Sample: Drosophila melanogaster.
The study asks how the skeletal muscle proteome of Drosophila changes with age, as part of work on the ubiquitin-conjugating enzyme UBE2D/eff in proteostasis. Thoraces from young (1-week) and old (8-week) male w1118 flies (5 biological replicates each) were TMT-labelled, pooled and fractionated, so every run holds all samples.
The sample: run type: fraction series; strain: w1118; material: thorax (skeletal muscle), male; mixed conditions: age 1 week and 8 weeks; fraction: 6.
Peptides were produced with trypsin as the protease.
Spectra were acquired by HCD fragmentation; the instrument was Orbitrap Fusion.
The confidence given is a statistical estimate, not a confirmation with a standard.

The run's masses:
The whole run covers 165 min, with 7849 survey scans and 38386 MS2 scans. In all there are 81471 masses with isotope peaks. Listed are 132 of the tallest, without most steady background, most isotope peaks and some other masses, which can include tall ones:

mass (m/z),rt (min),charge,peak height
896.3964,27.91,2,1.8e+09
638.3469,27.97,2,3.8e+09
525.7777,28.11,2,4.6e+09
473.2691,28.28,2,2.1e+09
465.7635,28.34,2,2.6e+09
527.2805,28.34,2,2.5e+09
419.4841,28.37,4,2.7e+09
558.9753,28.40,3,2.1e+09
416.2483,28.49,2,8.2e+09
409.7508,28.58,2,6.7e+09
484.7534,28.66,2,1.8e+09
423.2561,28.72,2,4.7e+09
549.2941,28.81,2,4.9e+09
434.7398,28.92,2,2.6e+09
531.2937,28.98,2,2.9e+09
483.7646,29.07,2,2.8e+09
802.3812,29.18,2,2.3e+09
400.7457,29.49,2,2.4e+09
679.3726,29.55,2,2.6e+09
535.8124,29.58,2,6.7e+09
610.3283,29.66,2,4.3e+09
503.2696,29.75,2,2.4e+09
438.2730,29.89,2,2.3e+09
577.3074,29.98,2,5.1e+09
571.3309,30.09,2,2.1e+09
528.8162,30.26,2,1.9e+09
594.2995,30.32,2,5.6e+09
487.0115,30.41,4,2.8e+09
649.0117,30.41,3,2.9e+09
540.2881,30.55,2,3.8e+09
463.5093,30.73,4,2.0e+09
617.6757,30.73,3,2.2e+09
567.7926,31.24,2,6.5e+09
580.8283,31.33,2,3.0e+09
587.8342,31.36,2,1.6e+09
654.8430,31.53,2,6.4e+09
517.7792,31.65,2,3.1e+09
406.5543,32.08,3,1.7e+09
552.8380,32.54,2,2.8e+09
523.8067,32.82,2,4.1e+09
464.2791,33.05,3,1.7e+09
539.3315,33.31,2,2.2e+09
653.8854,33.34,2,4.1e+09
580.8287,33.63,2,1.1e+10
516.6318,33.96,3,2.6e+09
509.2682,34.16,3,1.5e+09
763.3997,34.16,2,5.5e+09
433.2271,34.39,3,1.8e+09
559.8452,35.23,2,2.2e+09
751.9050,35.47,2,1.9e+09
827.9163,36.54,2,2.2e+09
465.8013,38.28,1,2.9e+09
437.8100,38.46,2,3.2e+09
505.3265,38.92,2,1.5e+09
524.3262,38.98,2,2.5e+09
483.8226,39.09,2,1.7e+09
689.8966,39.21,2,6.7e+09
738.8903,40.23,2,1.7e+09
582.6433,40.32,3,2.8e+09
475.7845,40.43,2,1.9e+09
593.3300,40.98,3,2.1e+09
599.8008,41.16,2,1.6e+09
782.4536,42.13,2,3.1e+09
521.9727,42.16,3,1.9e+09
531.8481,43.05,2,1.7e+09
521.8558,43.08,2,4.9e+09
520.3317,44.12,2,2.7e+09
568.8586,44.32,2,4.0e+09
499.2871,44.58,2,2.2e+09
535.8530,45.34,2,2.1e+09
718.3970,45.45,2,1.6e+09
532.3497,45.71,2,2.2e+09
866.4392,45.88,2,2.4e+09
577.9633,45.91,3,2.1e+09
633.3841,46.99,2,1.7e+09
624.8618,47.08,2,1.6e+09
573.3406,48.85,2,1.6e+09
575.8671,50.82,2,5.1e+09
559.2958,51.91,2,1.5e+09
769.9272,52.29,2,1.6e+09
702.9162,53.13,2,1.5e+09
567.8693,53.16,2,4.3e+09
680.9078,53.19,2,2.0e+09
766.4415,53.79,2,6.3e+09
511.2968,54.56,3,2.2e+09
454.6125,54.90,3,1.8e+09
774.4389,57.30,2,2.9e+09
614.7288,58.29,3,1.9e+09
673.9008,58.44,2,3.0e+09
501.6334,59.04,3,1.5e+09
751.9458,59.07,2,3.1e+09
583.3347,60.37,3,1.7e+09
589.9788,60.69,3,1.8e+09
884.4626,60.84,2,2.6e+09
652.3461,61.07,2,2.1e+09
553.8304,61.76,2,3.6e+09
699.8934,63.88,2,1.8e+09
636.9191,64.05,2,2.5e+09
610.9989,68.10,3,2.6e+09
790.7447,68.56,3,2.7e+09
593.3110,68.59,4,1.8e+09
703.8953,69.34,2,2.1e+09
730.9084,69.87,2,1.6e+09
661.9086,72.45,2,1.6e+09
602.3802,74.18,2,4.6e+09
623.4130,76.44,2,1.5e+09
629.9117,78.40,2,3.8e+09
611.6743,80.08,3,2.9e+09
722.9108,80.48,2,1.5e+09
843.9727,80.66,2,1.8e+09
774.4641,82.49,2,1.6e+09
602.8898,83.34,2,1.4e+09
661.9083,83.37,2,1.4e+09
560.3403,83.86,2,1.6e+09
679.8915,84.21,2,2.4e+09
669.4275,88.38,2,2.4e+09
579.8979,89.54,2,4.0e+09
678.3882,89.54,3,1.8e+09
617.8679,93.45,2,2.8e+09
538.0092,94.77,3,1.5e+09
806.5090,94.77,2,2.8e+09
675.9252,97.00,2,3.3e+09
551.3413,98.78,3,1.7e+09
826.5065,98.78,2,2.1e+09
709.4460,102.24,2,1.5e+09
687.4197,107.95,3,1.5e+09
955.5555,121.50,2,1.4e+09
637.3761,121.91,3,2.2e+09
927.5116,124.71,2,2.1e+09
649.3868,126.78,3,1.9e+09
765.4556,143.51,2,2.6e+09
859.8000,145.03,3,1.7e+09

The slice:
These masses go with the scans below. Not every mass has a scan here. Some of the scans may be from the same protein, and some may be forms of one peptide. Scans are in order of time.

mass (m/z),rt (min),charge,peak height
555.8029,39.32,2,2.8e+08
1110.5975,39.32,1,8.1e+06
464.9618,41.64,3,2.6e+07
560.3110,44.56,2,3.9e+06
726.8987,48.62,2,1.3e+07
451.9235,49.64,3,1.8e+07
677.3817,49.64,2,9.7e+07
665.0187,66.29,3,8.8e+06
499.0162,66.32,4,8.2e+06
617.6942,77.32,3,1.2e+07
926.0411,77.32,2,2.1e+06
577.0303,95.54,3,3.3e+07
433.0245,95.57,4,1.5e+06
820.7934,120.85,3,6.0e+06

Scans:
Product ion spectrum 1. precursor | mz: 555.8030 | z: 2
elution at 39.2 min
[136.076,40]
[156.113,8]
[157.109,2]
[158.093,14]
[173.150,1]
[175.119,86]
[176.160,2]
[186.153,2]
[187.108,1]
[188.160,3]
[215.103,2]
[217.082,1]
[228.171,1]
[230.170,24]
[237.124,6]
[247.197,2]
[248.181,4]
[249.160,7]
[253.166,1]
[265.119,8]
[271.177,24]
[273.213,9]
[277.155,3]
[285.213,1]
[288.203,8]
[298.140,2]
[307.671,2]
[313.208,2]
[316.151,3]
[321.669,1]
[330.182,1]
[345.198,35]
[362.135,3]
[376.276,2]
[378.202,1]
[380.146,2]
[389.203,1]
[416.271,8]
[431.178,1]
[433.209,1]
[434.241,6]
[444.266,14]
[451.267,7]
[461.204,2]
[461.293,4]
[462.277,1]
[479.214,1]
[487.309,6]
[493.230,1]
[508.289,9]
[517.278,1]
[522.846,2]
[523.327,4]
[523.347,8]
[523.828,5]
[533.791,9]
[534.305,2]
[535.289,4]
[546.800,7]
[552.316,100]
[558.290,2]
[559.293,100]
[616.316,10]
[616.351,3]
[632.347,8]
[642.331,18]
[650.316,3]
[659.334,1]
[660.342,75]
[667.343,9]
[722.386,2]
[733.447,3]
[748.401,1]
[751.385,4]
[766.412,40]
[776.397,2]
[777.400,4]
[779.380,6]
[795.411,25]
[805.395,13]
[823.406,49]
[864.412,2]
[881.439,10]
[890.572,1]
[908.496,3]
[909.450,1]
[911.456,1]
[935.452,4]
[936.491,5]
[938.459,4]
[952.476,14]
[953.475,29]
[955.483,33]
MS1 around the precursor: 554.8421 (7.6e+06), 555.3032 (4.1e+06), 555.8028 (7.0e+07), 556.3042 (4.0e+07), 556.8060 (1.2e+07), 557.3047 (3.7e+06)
Rank 1: [TMT6plex]-DVDTYIR
Reliability: high, 99%
From: GH11762p (Dmel\CG9512, Q9VY05)
Ion assignments: 136.076 is immonium Y, 157.109 is y1-H2O, 158.093 is y1-NH3, 175.119 is y1, 187.108 is internal VD-CO, 215.103 is internal VD, 217.082 is internal DT, 230.170 is intact tag, 237.124 is internal TY-CO, 249.160 is internal YI-CO, 265.119 is internal TY, 271.177 is y2-NH3, 277.155 is internal YI, 288.203 is y2, 298.140 is internal VDT-H2O, 316.151 is internal VDT, 345.198 is b1, 362.135 is internal DTY-H2O, 378.202 is internal TYI, 380.146 is internal DTY, 416.271 is a2, 434.241 is y3-NH3, 444.266 is b2, 451.267 is y3, 479.214 is internal VDTY, 493.230 is internal DTYI, 534.305 is y4-H2O, 535.289 is y4-NH3, 546.800 is precursor-H2O^2+, 552.316 is y4, 559.293 is b3, 632.347 is a4, 642.331 is b4-H2O, 650.316 is y5-NH3, 660.342 is b4, 667.343 is y5, 748.401 is y6-H2O, 766.412 is y6, 795.411 is a5, 805.395 is b5-H2O, 823.406 is b5, 908.496 is a6, 936.491 is b6

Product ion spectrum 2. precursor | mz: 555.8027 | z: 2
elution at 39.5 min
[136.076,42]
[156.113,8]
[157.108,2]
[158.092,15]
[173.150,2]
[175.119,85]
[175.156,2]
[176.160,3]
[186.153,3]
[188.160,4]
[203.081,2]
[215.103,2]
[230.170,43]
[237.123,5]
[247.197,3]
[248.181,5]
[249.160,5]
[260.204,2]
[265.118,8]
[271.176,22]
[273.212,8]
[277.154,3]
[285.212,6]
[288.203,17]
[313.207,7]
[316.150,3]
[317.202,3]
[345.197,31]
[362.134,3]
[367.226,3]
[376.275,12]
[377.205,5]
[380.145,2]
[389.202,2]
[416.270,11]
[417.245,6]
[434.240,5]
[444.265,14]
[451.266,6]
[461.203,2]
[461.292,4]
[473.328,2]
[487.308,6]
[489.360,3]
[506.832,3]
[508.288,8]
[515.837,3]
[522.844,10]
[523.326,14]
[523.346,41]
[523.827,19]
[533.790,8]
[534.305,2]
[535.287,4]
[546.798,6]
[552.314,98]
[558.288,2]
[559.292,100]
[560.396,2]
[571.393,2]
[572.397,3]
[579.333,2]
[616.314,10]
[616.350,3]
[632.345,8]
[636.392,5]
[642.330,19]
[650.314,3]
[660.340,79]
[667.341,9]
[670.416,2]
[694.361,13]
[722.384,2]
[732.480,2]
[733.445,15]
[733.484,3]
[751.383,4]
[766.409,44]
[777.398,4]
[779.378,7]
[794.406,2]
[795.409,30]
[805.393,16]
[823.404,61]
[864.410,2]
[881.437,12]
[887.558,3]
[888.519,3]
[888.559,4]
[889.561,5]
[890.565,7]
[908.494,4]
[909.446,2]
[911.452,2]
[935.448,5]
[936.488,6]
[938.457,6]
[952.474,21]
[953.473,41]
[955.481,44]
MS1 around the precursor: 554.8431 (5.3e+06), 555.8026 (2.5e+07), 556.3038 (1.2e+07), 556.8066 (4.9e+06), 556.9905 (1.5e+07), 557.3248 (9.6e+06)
The same precursor as scan 1 and at about the same time. The peaks in common include that scan's b5, b6, y1, y2, y3, y4, y5 and y6.
Rank 1: [TMT6plex]-DVDTYIR
Reliability: high, 99%
From: GH11762p (Dmel\CG9512, Q9VY05)
Ion assignments: 136.076 is immonium Y, 157.108 is y1-H2O, 158.092 is y1-NH3, 175.119 is y1, 215.103 is internal VD, 230.170 is intact tag, 237.123 is internal TY-CO, 249.160 is internal YI-CO, 265.118 is internal TY, 271.176 is y2-NH3, 277.154 is internal YI, 288.203 is y2, 316.150 is internal VDT, 317.202 is a1, 345.197 is b1, 362.134 is internal DTY-H2O, 380.145 is internal DTY, 416.270 is a2, 434.240 is y3-NH3, 444.265 is b2, 451.266 is y3, 534.305 is y4-H2O, 535.287 is y4-NH3, 546.798 is precursor-H2O^2+, 552.314 is y4, 559.292 is b3, 632.345 is a4, 642.330 is b4-H2O, 650.314 is y5-NH3, 660.340 is b4, 667.341 is y5, 766.409 is y6, 795.409 is a5, 805.393 is b5-H2O, 823.404 is b5, 908.494 is a6, 936.488 is b6

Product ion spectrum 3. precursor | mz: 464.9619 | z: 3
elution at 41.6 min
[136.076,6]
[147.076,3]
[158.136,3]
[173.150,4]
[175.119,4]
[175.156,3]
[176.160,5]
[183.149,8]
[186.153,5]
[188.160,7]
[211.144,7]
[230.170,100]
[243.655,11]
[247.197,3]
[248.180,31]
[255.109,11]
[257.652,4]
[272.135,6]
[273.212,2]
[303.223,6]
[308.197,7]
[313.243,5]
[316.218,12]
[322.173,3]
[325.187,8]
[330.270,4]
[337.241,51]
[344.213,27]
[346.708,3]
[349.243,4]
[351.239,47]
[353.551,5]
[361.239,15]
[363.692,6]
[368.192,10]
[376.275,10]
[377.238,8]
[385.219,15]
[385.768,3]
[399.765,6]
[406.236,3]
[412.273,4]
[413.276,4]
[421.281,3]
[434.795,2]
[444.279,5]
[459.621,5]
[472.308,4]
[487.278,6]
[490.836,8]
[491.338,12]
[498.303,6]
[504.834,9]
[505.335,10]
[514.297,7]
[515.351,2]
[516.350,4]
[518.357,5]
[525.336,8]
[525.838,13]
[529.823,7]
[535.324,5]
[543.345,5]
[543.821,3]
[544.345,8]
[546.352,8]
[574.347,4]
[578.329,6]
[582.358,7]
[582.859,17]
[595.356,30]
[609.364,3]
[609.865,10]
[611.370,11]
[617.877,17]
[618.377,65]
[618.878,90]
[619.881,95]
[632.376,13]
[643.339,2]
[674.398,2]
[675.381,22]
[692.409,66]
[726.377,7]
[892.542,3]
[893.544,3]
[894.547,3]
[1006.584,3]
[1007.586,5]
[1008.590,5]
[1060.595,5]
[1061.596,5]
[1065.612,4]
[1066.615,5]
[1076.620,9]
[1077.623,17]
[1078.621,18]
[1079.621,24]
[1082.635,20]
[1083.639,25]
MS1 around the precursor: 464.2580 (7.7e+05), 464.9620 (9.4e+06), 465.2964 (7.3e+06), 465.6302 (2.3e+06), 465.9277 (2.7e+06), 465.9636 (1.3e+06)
Rank 1: no reliable match

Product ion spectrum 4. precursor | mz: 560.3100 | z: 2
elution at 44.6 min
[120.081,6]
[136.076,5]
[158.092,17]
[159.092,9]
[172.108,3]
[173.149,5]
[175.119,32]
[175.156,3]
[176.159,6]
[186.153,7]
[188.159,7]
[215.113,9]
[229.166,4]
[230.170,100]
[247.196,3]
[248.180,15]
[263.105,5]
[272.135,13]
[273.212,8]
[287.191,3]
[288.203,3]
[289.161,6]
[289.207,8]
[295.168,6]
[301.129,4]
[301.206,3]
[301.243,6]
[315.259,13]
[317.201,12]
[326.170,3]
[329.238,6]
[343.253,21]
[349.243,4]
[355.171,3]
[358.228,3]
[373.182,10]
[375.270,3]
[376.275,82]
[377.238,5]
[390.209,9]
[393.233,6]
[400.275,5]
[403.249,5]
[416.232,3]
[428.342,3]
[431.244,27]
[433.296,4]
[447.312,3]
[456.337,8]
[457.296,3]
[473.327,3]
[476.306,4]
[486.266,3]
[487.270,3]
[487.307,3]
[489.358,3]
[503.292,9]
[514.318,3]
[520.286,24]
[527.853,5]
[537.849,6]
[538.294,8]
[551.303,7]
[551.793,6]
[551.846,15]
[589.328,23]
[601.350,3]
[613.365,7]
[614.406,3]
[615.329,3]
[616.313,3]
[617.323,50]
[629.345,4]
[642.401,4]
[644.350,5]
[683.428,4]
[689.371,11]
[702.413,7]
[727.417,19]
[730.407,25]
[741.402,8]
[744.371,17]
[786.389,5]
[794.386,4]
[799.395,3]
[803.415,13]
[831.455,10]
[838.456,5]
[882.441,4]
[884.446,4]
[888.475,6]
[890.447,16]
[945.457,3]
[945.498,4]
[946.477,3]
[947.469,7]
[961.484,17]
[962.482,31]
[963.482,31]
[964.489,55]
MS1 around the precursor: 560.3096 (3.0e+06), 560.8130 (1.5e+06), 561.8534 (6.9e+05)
Rank 1: [TMT6plex]-IGGWSTNR
Reliability: high, 98%
From: GMP synthase (glutamine-hydrolyzing) (bur, Q8WSN4)
Ion assignments: 158.092 is y1-NH3, 159.092 is immonium W, 175.119 is y1, 230.170 is intact tag, 272.135 is y2-NH3, 289.161 is y2, 315.259 is a1, 343.253 is b1, 373.182 is y3-NH3, 390.209 is y3, 400.275 is b2, 457.296 is b3, 551.303 is precursor-H2O^2+, 551.793 is precursor-NH3^2+, 702.413 is a5, 730.407 is b5, 831.455 is b6, 945.498 is b7

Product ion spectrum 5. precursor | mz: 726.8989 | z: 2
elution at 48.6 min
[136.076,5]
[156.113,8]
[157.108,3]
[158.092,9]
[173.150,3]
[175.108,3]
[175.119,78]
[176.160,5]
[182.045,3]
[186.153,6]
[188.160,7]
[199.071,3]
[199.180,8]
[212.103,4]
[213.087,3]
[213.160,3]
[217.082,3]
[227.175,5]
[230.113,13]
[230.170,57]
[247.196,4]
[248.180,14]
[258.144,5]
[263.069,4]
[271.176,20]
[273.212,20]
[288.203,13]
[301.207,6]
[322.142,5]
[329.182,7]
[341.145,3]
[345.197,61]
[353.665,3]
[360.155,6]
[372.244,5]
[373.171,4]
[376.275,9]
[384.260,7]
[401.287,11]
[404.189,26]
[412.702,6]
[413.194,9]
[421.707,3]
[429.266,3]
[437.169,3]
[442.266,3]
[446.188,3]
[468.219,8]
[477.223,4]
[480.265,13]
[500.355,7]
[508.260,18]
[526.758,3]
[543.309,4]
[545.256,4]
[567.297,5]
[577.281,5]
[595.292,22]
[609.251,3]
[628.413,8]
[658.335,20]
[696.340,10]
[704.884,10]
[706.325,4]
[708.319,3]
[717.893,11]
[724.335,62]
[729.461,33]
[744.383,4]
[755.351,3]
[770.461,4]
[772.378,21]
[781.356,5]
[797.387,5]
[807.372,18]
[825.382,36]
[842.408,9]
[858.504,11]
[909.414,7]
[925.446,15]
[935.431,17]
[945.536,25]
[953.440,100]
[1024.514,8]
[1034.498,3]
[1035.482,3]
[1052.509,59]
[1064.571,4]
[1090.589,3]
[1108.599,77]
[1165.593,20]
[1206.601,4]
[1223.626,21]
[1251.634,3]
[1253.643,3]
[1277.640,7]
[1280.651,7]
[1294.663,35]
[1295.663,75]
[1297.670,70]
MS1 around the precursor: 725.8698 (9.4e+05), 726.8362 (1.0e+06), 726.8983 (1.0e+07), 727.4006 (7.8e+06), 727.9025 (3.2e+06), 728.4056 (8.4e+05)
Rank 1: [TMT6plex]-DYSETQVIIR
Reliability: high, 99%
From: GMP synthase (glutamine-hydrolyzing) (bur, Q8WSN4)
Ion assignments: 136.076 is immonium Y, 157.108 is y1-H2O, 158.092 is y1-NH3, 175.119 is y1, 199.071 is internal SE-H2O, 199.180 is internal II-CO, 212.103 is internal TQ-H2O, 213.160 is internal VI, 217.082 is internal SE, 227.175 is internal II, 230.113 is internal TQ, 230.170 is intact tag, 271.176 is y2-NH3, 288.203 is y2, 329.182 is internal TQV, 345.197 is b1, 384.260 is y3-NH3, 401.287 is y3, 442.266 is internal TQVI, 446.188 is internal SETQ, 480.265 is a2, 500.355 is y4, 508.260 is b2, 567.297 is a3, 577.281 is b3-H2O, 595.292 is b3, 628.413 is y5, 696.340 is a4, 706.325 is b4-H2O, 717.893 is precursor-H2O^2+, 724.335 is b4, 729.461 is y6, 797.387 is a5, 807.372 is b5-H2O, 825.382 is b5, 858.504 is y7, 925.446 is a6, 935.431 is b6-H2O, 945.536 is y8, 953.440 is b6, 1024.514 is a7, 1034.498 is b7-H2O, 1035.482 is b7-NH3, 1052.509 is b7, 1090.589 is y9-H2O, 1108.599 is y9, 1165.593 is b8

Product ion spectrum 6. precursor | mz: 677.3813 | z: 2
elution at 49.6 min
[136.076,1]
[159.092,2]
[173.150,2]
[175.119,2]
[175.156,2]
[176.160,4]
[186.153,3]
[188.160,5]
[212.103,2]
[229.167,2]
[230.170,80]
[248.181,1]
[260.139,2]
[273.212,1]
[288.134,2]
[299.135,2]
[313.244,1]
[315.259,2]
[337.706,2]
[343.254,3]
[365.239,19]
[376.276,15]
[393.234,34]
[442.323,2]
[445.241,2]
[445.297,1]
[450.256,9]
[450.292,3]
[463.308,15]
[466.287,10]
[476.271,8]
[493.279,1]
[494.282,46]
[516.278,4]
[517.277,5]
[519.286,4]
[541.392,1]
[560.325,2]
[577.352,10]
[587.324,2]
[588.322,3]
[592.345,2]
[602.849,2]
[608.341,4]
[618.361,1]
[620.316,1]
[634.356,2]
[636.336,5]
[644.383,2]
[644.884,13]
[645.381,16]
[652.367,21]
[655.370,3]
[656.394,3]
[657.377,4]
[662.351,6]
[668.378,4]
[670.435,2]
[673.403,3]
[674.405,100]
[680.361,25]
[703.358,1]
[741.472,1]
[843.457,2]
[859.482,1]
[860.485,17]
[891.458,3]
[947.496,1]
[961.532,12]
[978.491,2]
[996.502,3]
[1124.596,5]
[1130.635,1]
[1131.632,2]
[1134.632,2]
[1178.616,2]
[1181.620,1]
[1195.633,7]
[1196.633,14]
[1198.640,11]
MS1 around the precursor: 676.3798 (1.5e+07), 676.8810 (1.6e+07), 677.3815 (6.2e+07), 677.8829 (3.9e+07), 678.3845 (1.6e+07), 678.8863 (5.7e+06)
Rank 1: [TMT6plex]-YTWPNSK[TMT6plex]
Reliability: high, 99%
From: non-specific serine/threonine protein kinase (fray, A0A126GUV7)
Ion assignments: 136.076 is immonium Y, 159.092 is immonium W, 212.103 is internal PN, 230.170 is intact tag, 260.139 is internal TW-CO, 288.134 is internal TW, 299.135 is internal PNS, 337.706 is y4^2+, 365.239 is a1, 376.276 is y1, 393.234 is b1, 445.297 is y2-H2O, 463.308 is y2, 466.287 is a2, 476.271 is b2-H2O, 494.282 is b2, 560.325 is y3-NH3, 577.352 is y3, 652.367 is a3, 656.394 is y4-H2O, 657.377 is y4-NH3, 662.351 is b3-H2O, 668.378 is precursor-H2O^2+, 674.405 is y4, 680.361 is b3, 843.457 is y5-NH3, 860.485 is y5, 891.458 is b5, 961.532 is y6, 978.491 is b6

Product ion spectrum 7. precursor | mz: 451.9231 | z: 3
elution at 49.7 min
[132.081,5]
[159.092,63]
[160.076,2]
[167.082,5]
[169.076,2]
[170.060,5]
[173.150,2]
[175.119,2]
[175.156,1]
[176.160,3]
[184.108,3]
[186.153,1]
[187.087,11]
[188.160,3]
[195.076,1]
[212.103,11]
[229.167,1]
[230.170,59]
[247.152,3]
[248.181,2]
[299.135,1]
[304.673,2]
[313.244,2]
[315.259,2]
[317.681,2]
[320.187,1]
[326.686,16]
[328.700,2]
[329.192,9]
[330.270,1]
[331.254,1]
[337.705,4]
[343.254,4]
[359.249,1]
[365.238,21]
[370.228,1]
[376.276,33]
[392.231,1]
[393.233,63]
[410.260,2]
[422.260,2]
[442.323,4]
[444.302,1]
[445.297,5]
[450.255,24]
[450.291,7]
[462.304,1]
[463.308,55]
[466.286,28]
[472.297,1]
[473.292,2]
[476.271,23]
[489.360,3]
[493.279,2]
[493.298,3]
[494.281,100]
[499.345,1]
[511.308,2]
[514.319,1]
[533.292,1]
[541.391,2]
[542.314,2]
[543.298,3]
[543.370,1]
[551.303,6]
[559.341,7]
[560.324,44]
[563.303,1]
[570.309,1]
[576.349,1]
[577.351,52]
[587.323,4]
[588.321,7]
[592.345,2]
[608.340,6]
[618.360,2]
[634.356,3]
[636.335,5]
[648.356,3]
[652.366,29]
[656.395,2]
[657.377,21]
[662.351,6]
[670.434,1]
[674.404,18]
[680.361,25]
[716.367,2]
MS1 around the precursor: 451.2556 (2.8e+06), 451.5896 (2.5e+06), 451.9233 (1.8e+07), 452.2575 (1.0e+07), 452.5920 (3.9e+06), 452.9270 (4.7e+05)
The same neutral mass as scan 6, at another charge and at about the same time. Shared peaks include scan 6's b1, b2, b3, y1, y2, y3, y4 and y4^2+.
Rank 1: [TMT6plex]-YTWPNSK[TMT6plex]
Reliability: high, 99%
From: non-specific serine/threonine protein kinase (fray, A0A126GUV7)
Ion assignments: 159.092 is immonium W, 184.108 is internal PN-CO, 212.103 is internal PN, 230.170 is intact tag, 299.135 is internal PNS, 328.700 is y4-H2O^2+, 329.192 is y4-NH3^2+, 337.705 is y4^2+, 359.249 is y1-NH3, 365.238 is a1, 376.276 is y1, 393.233 is b1, 445.297 is y2-H2O, 463.308 is y2, 466.286 is a2, 476.271 is b2-H2O, 494.281 is b2, 559.341 is y3-H2O, 560.324 is y3-NH3, 577.351 is y3, 652.366 is a3, 656.395 is y4-H2O, 657.377 is y4-NH3, 662.351 is b3-H2O, 674.404 is y4, 680.361 is b3

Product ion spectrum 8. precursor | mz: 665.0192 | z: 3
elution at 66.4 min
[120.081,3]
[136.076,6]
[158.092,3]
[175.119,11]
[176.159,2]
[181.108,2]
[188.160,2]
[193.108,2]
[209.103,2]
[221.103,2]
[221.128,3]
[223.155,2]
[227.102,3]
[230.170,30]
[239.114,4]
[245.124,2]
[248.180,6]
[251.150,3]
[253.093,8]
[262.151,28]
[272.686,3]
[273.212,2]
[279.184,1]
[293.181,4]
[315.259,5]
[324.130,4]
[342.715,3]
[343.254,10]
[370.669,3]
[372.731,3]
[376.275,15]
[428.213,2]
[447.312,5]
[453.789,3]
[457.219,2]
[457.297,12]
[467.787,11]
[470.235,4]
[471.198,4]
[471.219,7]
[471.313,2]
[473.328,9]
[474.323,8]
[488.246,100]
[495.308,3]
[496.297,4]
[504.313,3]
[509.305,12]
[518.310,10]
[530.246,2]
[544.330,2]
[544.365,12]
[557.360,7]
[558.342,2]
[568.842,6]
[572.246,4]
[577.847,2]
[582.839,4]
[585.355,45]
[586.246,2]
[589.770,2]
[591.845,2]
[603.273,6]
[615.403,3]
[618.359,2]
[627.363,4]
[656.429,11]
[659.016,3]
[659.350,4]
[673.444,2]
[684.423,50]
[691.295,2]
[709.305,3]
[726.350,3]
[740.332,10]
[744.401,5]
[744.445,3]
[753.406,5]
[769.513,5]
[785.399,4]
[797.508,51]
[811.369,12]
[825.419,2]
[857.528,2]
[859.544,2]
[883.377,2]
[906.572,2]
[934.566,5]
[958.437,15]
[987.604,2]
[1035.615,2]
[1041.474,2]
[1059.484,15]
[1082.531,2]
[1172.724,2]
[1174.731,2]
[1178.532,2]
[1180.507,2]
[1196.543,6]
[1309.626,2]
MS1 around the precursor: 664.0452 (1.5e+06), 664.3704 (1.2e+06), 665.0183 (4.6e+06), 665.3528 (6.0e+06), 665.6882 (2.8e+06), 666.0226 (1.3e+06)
Rank 1: [TMT6plex]-LNQVLHTFAHDPESR
Reliability: high, 99%
From: Uncharacterized protein DmX (Rbcn-3A, Q24593)
Ion assignments: 120.081 is immonium F, 158.092 is y1-NH3, 175.119 is y1, 181.108 is internal AH-CO, 209.103 is internal AH, 221.103 is internal HT-H2O, 223.155 is internal LH-CO, 227.102 is internal PE, 230.170 is intact tag, 239.114 is internal HT, 245.124 is y2-NH3, 251.150 is internal LH, 253.093 is internal HD, 262.151 is y2, 315.259 is a1, 324.130 is internal AHD, 343.254 is b1, 370.669 is y6^2+, 457.219 is internal HTFA, 457.297 is b2, 467.787 is b6^2+, 470.235 is y4-H2O, 471.198 is internal FAHD, 471.219 is y4-NH3, 488.246 is y4, 509.305 is b7-H2O^2+, 518.310 is b7^2+, 530.246 is y9^2+, 557.360 is a3, 582.839 is b8-H2O^2+, 585.355 is b3, 586.246 is y5-NH3, 589.770 is y10-H2O^2+, 591.845 is b8^2+, 603.273 is y5, 618.359 is b9-H2O^2+, 627.363 is b9^2+, 656.429 is a4, 659.016 is precursor-H2O^3+, 659.350 is precursor-NH3^3+, 684.423 is b4, 740.332 is y6, 744.401 is b11-H2O^2+, 753.406 is b11^2+, 769.513 is a5, 797.508 is b5, 811.369 is y7, 906.572 is a6, 934.566 is b6, 958.437 is y8, 1035.615 is b7, 1041.474 is y9-H2O, 1059.484 is y9, 1178.532 is y10-H2O, 1196.543 is y10, 1309.626 is y11

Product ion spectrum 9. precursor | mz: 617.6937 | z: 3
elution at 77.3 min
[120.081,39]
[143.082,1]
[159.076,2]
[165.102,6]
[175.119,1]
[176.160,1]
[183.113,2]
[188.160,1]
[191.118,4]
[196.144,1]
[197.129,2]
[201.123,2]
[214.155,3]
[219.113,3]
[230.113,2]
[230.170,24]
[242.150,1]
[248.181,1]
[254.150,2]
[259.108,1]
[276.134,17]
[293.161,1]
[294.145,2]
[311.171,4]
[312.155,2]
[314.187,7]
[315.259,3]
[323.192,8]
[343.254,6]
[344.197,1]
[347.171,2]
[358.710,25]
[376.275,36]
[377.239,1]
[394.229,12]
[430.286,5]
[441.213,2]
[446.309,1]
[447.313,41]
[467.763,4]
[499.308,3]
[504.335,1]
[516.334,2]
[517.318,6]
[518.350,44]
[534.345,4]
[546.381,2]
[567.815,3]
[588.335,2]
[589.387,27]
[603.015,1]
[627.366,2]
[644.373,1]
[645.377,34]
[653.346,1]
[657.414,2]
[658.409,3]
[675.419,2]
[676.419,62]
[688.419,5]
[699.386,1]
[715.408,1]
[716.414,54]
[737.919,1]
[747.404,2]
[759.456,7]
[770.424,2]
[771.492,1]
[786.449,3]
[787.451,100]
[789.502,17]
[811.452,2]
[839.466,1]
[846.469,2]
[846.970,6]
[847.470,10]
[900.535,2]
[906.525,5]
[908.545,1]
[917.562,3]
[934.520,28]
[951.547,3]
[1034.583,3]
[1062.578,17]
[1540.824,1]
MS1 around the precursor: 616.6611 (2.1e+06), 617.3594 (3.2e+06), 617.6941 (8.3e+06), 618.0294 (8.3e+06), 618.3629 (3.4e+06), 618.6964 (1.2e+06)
Rank 1: [TMT6plex]-LSSQAAFQISAAAK[TMT6plex]
Reliability: high, 99%
From: protein-glutamine gamma-glutamyltransferase (Tg, Q9VLU2)
Ion assignments: 120.081 is immonium F, 143.082 is internal AA, 159.076 is internal SA, 183.113 is internal IS-H2O, 191.118 is internal AF-CO, 201.123 is internal IS, 214.155 is internal QI-CO, 219.113 is internal AF, 230.113 is internal SAA, 230.170 is intact tag, 242.150 is internal QI, 276.134 is internal FQ, 315.259 is a1, 343.254 is b1, 347.171 is internal AFQ, 376.275 is y1, 430.286 is b2, 447.313 is y2, 499.308 is b3-H2O, 517.318 is b3, 518.350 is y3, 589.387 is y4, 627.366 is b4-H2O, 645.377 is b4, 658.409 is y5-H2O, 676.419 is y5, 688.419 is a5, 699.386 is b5-NH3, 716.414 is b5, 759.456 is a6, 770.424 is b6-NH3, 771.492 is y6-H2O, 787.451 is b6, 789.502 is y6, 900.535 is y7-NH3, 906.525 is a7, 917.562 is y7, 934.520 is b7, 1034.583 is a8, 1062.578 is b8

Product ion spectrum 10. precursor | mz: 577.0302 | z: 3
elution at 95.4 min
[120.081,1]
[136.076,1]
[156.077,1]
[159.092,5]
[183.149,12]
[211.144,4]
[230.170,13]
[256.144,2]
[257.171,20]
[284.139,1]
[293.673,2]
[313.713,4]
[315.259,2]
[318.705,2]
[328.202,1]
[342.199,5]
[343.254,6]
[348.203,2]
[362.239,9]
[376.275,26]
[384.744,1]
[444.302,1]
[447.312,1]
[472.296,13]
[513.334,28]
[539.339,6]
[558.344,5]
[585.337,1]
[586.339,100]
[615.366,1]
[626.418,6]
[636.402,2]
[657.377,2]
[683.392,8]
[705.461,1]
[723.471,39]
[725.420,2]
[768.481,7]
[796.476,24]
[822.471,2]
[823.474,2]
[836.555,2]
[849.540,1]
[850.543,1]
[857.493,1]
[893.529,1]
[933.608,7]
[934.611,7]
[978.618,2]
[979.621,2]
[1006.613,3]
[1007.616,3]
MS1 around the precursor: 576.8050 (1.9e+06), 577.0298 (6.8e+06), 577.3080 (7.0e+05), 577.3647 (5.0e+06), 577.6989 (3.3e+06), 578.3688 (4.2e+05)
Rank 1: [TMT6plex]-LENPLPIPLHK[TMT6plex]
Reliability: high, 99%
From: protein-glutamine gamma-glutamyltransferase (Tg, Q9VLU2)
Ion assignments: 183.149 is internal PL-CO, 211.144 is internal PL, 230.170 is intact tag, 257.171 is y2^2+, 313.713 is y3^2+, 315.259 is a1, 343.254 is b1, 348.203 is internal PLH, 362.239 is y4^2+, 376.275 is y1, 444.302 is a2, 472.296 is b2, 513.334 is y2, 558.344 is a3, 586.339 is b3, 626.418 is y3, 683.392 is b4, 705.461 is y4-H2O, 723.471 is y4, 768.481 is a5, 796.476 is b5, 836.555 is y5, 893.529 is b6, 933.608 is y6, 934.611 is y6 M+1, 978.618 is a7, 979.621 is a7 M+1, 1006.613 is b7, 1007.616 is b7 M+1

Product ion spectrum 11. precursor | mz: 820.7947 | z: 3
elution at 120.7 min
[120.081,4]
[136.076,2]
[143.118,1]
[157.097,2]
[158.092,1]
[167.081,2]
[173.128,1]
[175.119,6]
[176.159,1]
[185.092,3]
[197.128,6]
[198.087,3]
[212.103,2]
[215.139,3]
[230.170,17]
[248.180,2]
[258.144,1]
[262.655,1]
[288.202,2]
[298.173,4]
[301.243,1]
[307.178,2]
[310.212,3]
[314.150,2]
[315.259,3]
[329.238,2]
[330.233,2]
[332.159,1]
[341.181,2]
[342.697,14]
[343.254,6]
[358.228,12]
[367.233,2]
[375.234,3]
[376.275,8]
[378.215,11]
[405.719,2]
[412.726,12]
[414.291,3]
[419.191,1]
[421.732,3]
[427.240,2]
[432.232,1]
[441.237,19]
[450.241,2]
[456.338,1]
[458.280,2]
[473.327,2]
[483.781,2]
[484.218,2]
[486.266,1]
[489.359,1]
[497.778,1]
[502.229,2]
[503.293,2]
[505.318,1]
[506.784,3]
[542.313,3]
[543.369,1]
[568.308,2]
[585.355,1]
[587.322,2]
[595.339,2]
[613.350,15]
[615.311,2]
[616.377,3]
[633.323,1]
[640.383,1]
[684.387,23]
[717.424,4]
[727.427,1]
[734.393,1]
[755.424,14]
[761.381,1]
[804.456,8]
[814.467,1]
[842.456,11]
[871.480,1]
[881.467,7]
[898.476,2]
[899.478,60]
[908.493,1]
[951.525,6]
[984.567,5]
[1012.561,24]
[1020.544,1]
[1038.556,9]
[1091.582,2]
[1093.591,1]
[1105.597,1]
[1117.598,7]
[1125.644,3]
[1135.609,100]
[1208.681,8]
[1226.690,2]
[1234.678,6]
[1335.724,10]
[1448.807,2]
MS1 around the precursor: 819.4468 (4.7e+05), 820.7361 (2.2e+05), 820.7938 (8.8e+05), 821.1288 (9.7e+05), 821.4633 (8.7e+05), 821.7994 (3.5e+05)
Rank 1: [TMT6plex]-QPSAAASGLLTVPSFSTLQSLR
Reliability: high, 99%
From: Uncharacterized protein DmX (Rbcn-3A, Q24593)
Ion assignments: 120.081 is immonium F, 157.097 is internal PS-CO, 158.092 is y1-NH3, 167.081 is internal PS-H2O, 175.119 is y1, 185.092 is internal PS, 197.128 is internal VP, 215.139 is internal LT, 230.170 is intact tag, 258.144 is internal SGL, 288.202 is y2, 298.173 is internal TVP, 314.150 is internal PSF-H2O, 330.233 is a1, 332.159 is internal PSF, 358.228 is b1, 375.234 is y3, 419.191 is internal PSFS, 486.266 is y4-NH3, 503.293 is y4, 542.313 is b3, 568.308 is y10^2+, 585.355 is a4, 595.339 is b4-H2O, 613.350 is b4, 616.377 is y5, 633.323 is internal PSFSTL, 684.387 is b5, 717.424 is y6, 727.427 is a6, 755.424 is b6, 804.456 is y7, 842.456 is b7, 871.480 is a8, 881.467 is b8-H2O, 899.478 is b8, 951.525 is y8, 984.567 is a9, 1012.561 is b9, 1020.544 is y9-H2O, 1038.556 is y9, 1117.598 is y10-H2O, 1125.644 is b10, 1135.609 is y10, 1208.681 is b11-H2O, 1226.690 is b11, 1234.678 is y11, 1335.724 is y12, 1448.807 is y13

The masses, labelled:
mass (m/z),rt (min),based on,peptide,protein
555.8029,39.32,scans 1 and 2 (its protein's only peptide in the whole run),[TMT6plex]-DVDTYIR,GH11762p (Q9VY05) (rests on one peptide)
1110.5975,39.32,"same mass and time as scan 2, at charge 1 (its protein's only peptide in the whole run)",[TMT6plex]-DVDTYIR,GH11762p (Q9VY05) (rests on one peptide)
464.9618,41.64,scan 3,unknown,-
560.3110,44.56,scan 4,[TMT6plex]-IGGWSTNR,bur
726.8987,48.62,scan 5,[TMT6plex]-DYSETQVIIR,bur
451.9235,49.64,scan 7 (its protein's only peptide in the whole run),[TMT6plex]-YTWPNSK[TMT6plex],fray (rests on one peptide)
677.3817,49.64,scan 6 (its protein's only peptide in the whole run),[TMT6plex]-YTWPNSK[TMT6plex],fray (rests on one peptide)
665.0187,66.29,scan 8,[TMT6plex]-LNQVLHTFAHDPESR,Rbcn-3A
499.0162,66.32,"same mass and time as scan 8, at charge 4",[TMT6plex]-LNQVLHTFAHDPESR,Rbcn-3A
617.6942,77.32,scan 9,[TMT6plex]-LSSQAAFQISAAAK[TMT6plex],protein-glutamine gamma-glutamyltransferase (Q9VLU2)
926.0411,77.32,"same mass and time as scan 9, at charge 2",[TMT6plex]-LSSQAAFQISAAAK[TMT6plex],protein-glutamine gamma-glutamyltransferase (Q9VLU2)
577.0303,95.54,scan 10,[TMT6plex]-LENPLPIPLHK[TMT6plex],protein-glutamine gamma-glutamyltransferase (Q9VLU2)
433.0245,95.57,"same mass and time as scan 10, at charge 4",[TMT6plex]-LENPLPIPLHK[TMT6plex],protein-glutamine gamma-glutamyltransferase (Q9VLU2)
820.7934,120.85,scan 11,[TMT6plex]-QPSAAASGLLTVPSFSTLQSLR,Rbcn-3A

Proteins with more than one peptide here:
- Scans 4 and 5: 2 peptides of GMP synthase (glutamine-hydrolyzing) (bur, Q8WSN4). These scans cover residues 157-164 and 447-456 of its 720 residues.
- Scans 8 and 11: 2 peptides of Uncharacterized protein DmX (Rbcn-3A, Q24593). These scans cover residues 1344-1358 and 1374-1395 of its 3429 residues.
- Scans 9 and 10: 2 peptides of protein-glutamine gamma-glutamyltransferase (Tg, Q9VLU2). These scans cover residues 620-633 and 675-685 of its 776 residues.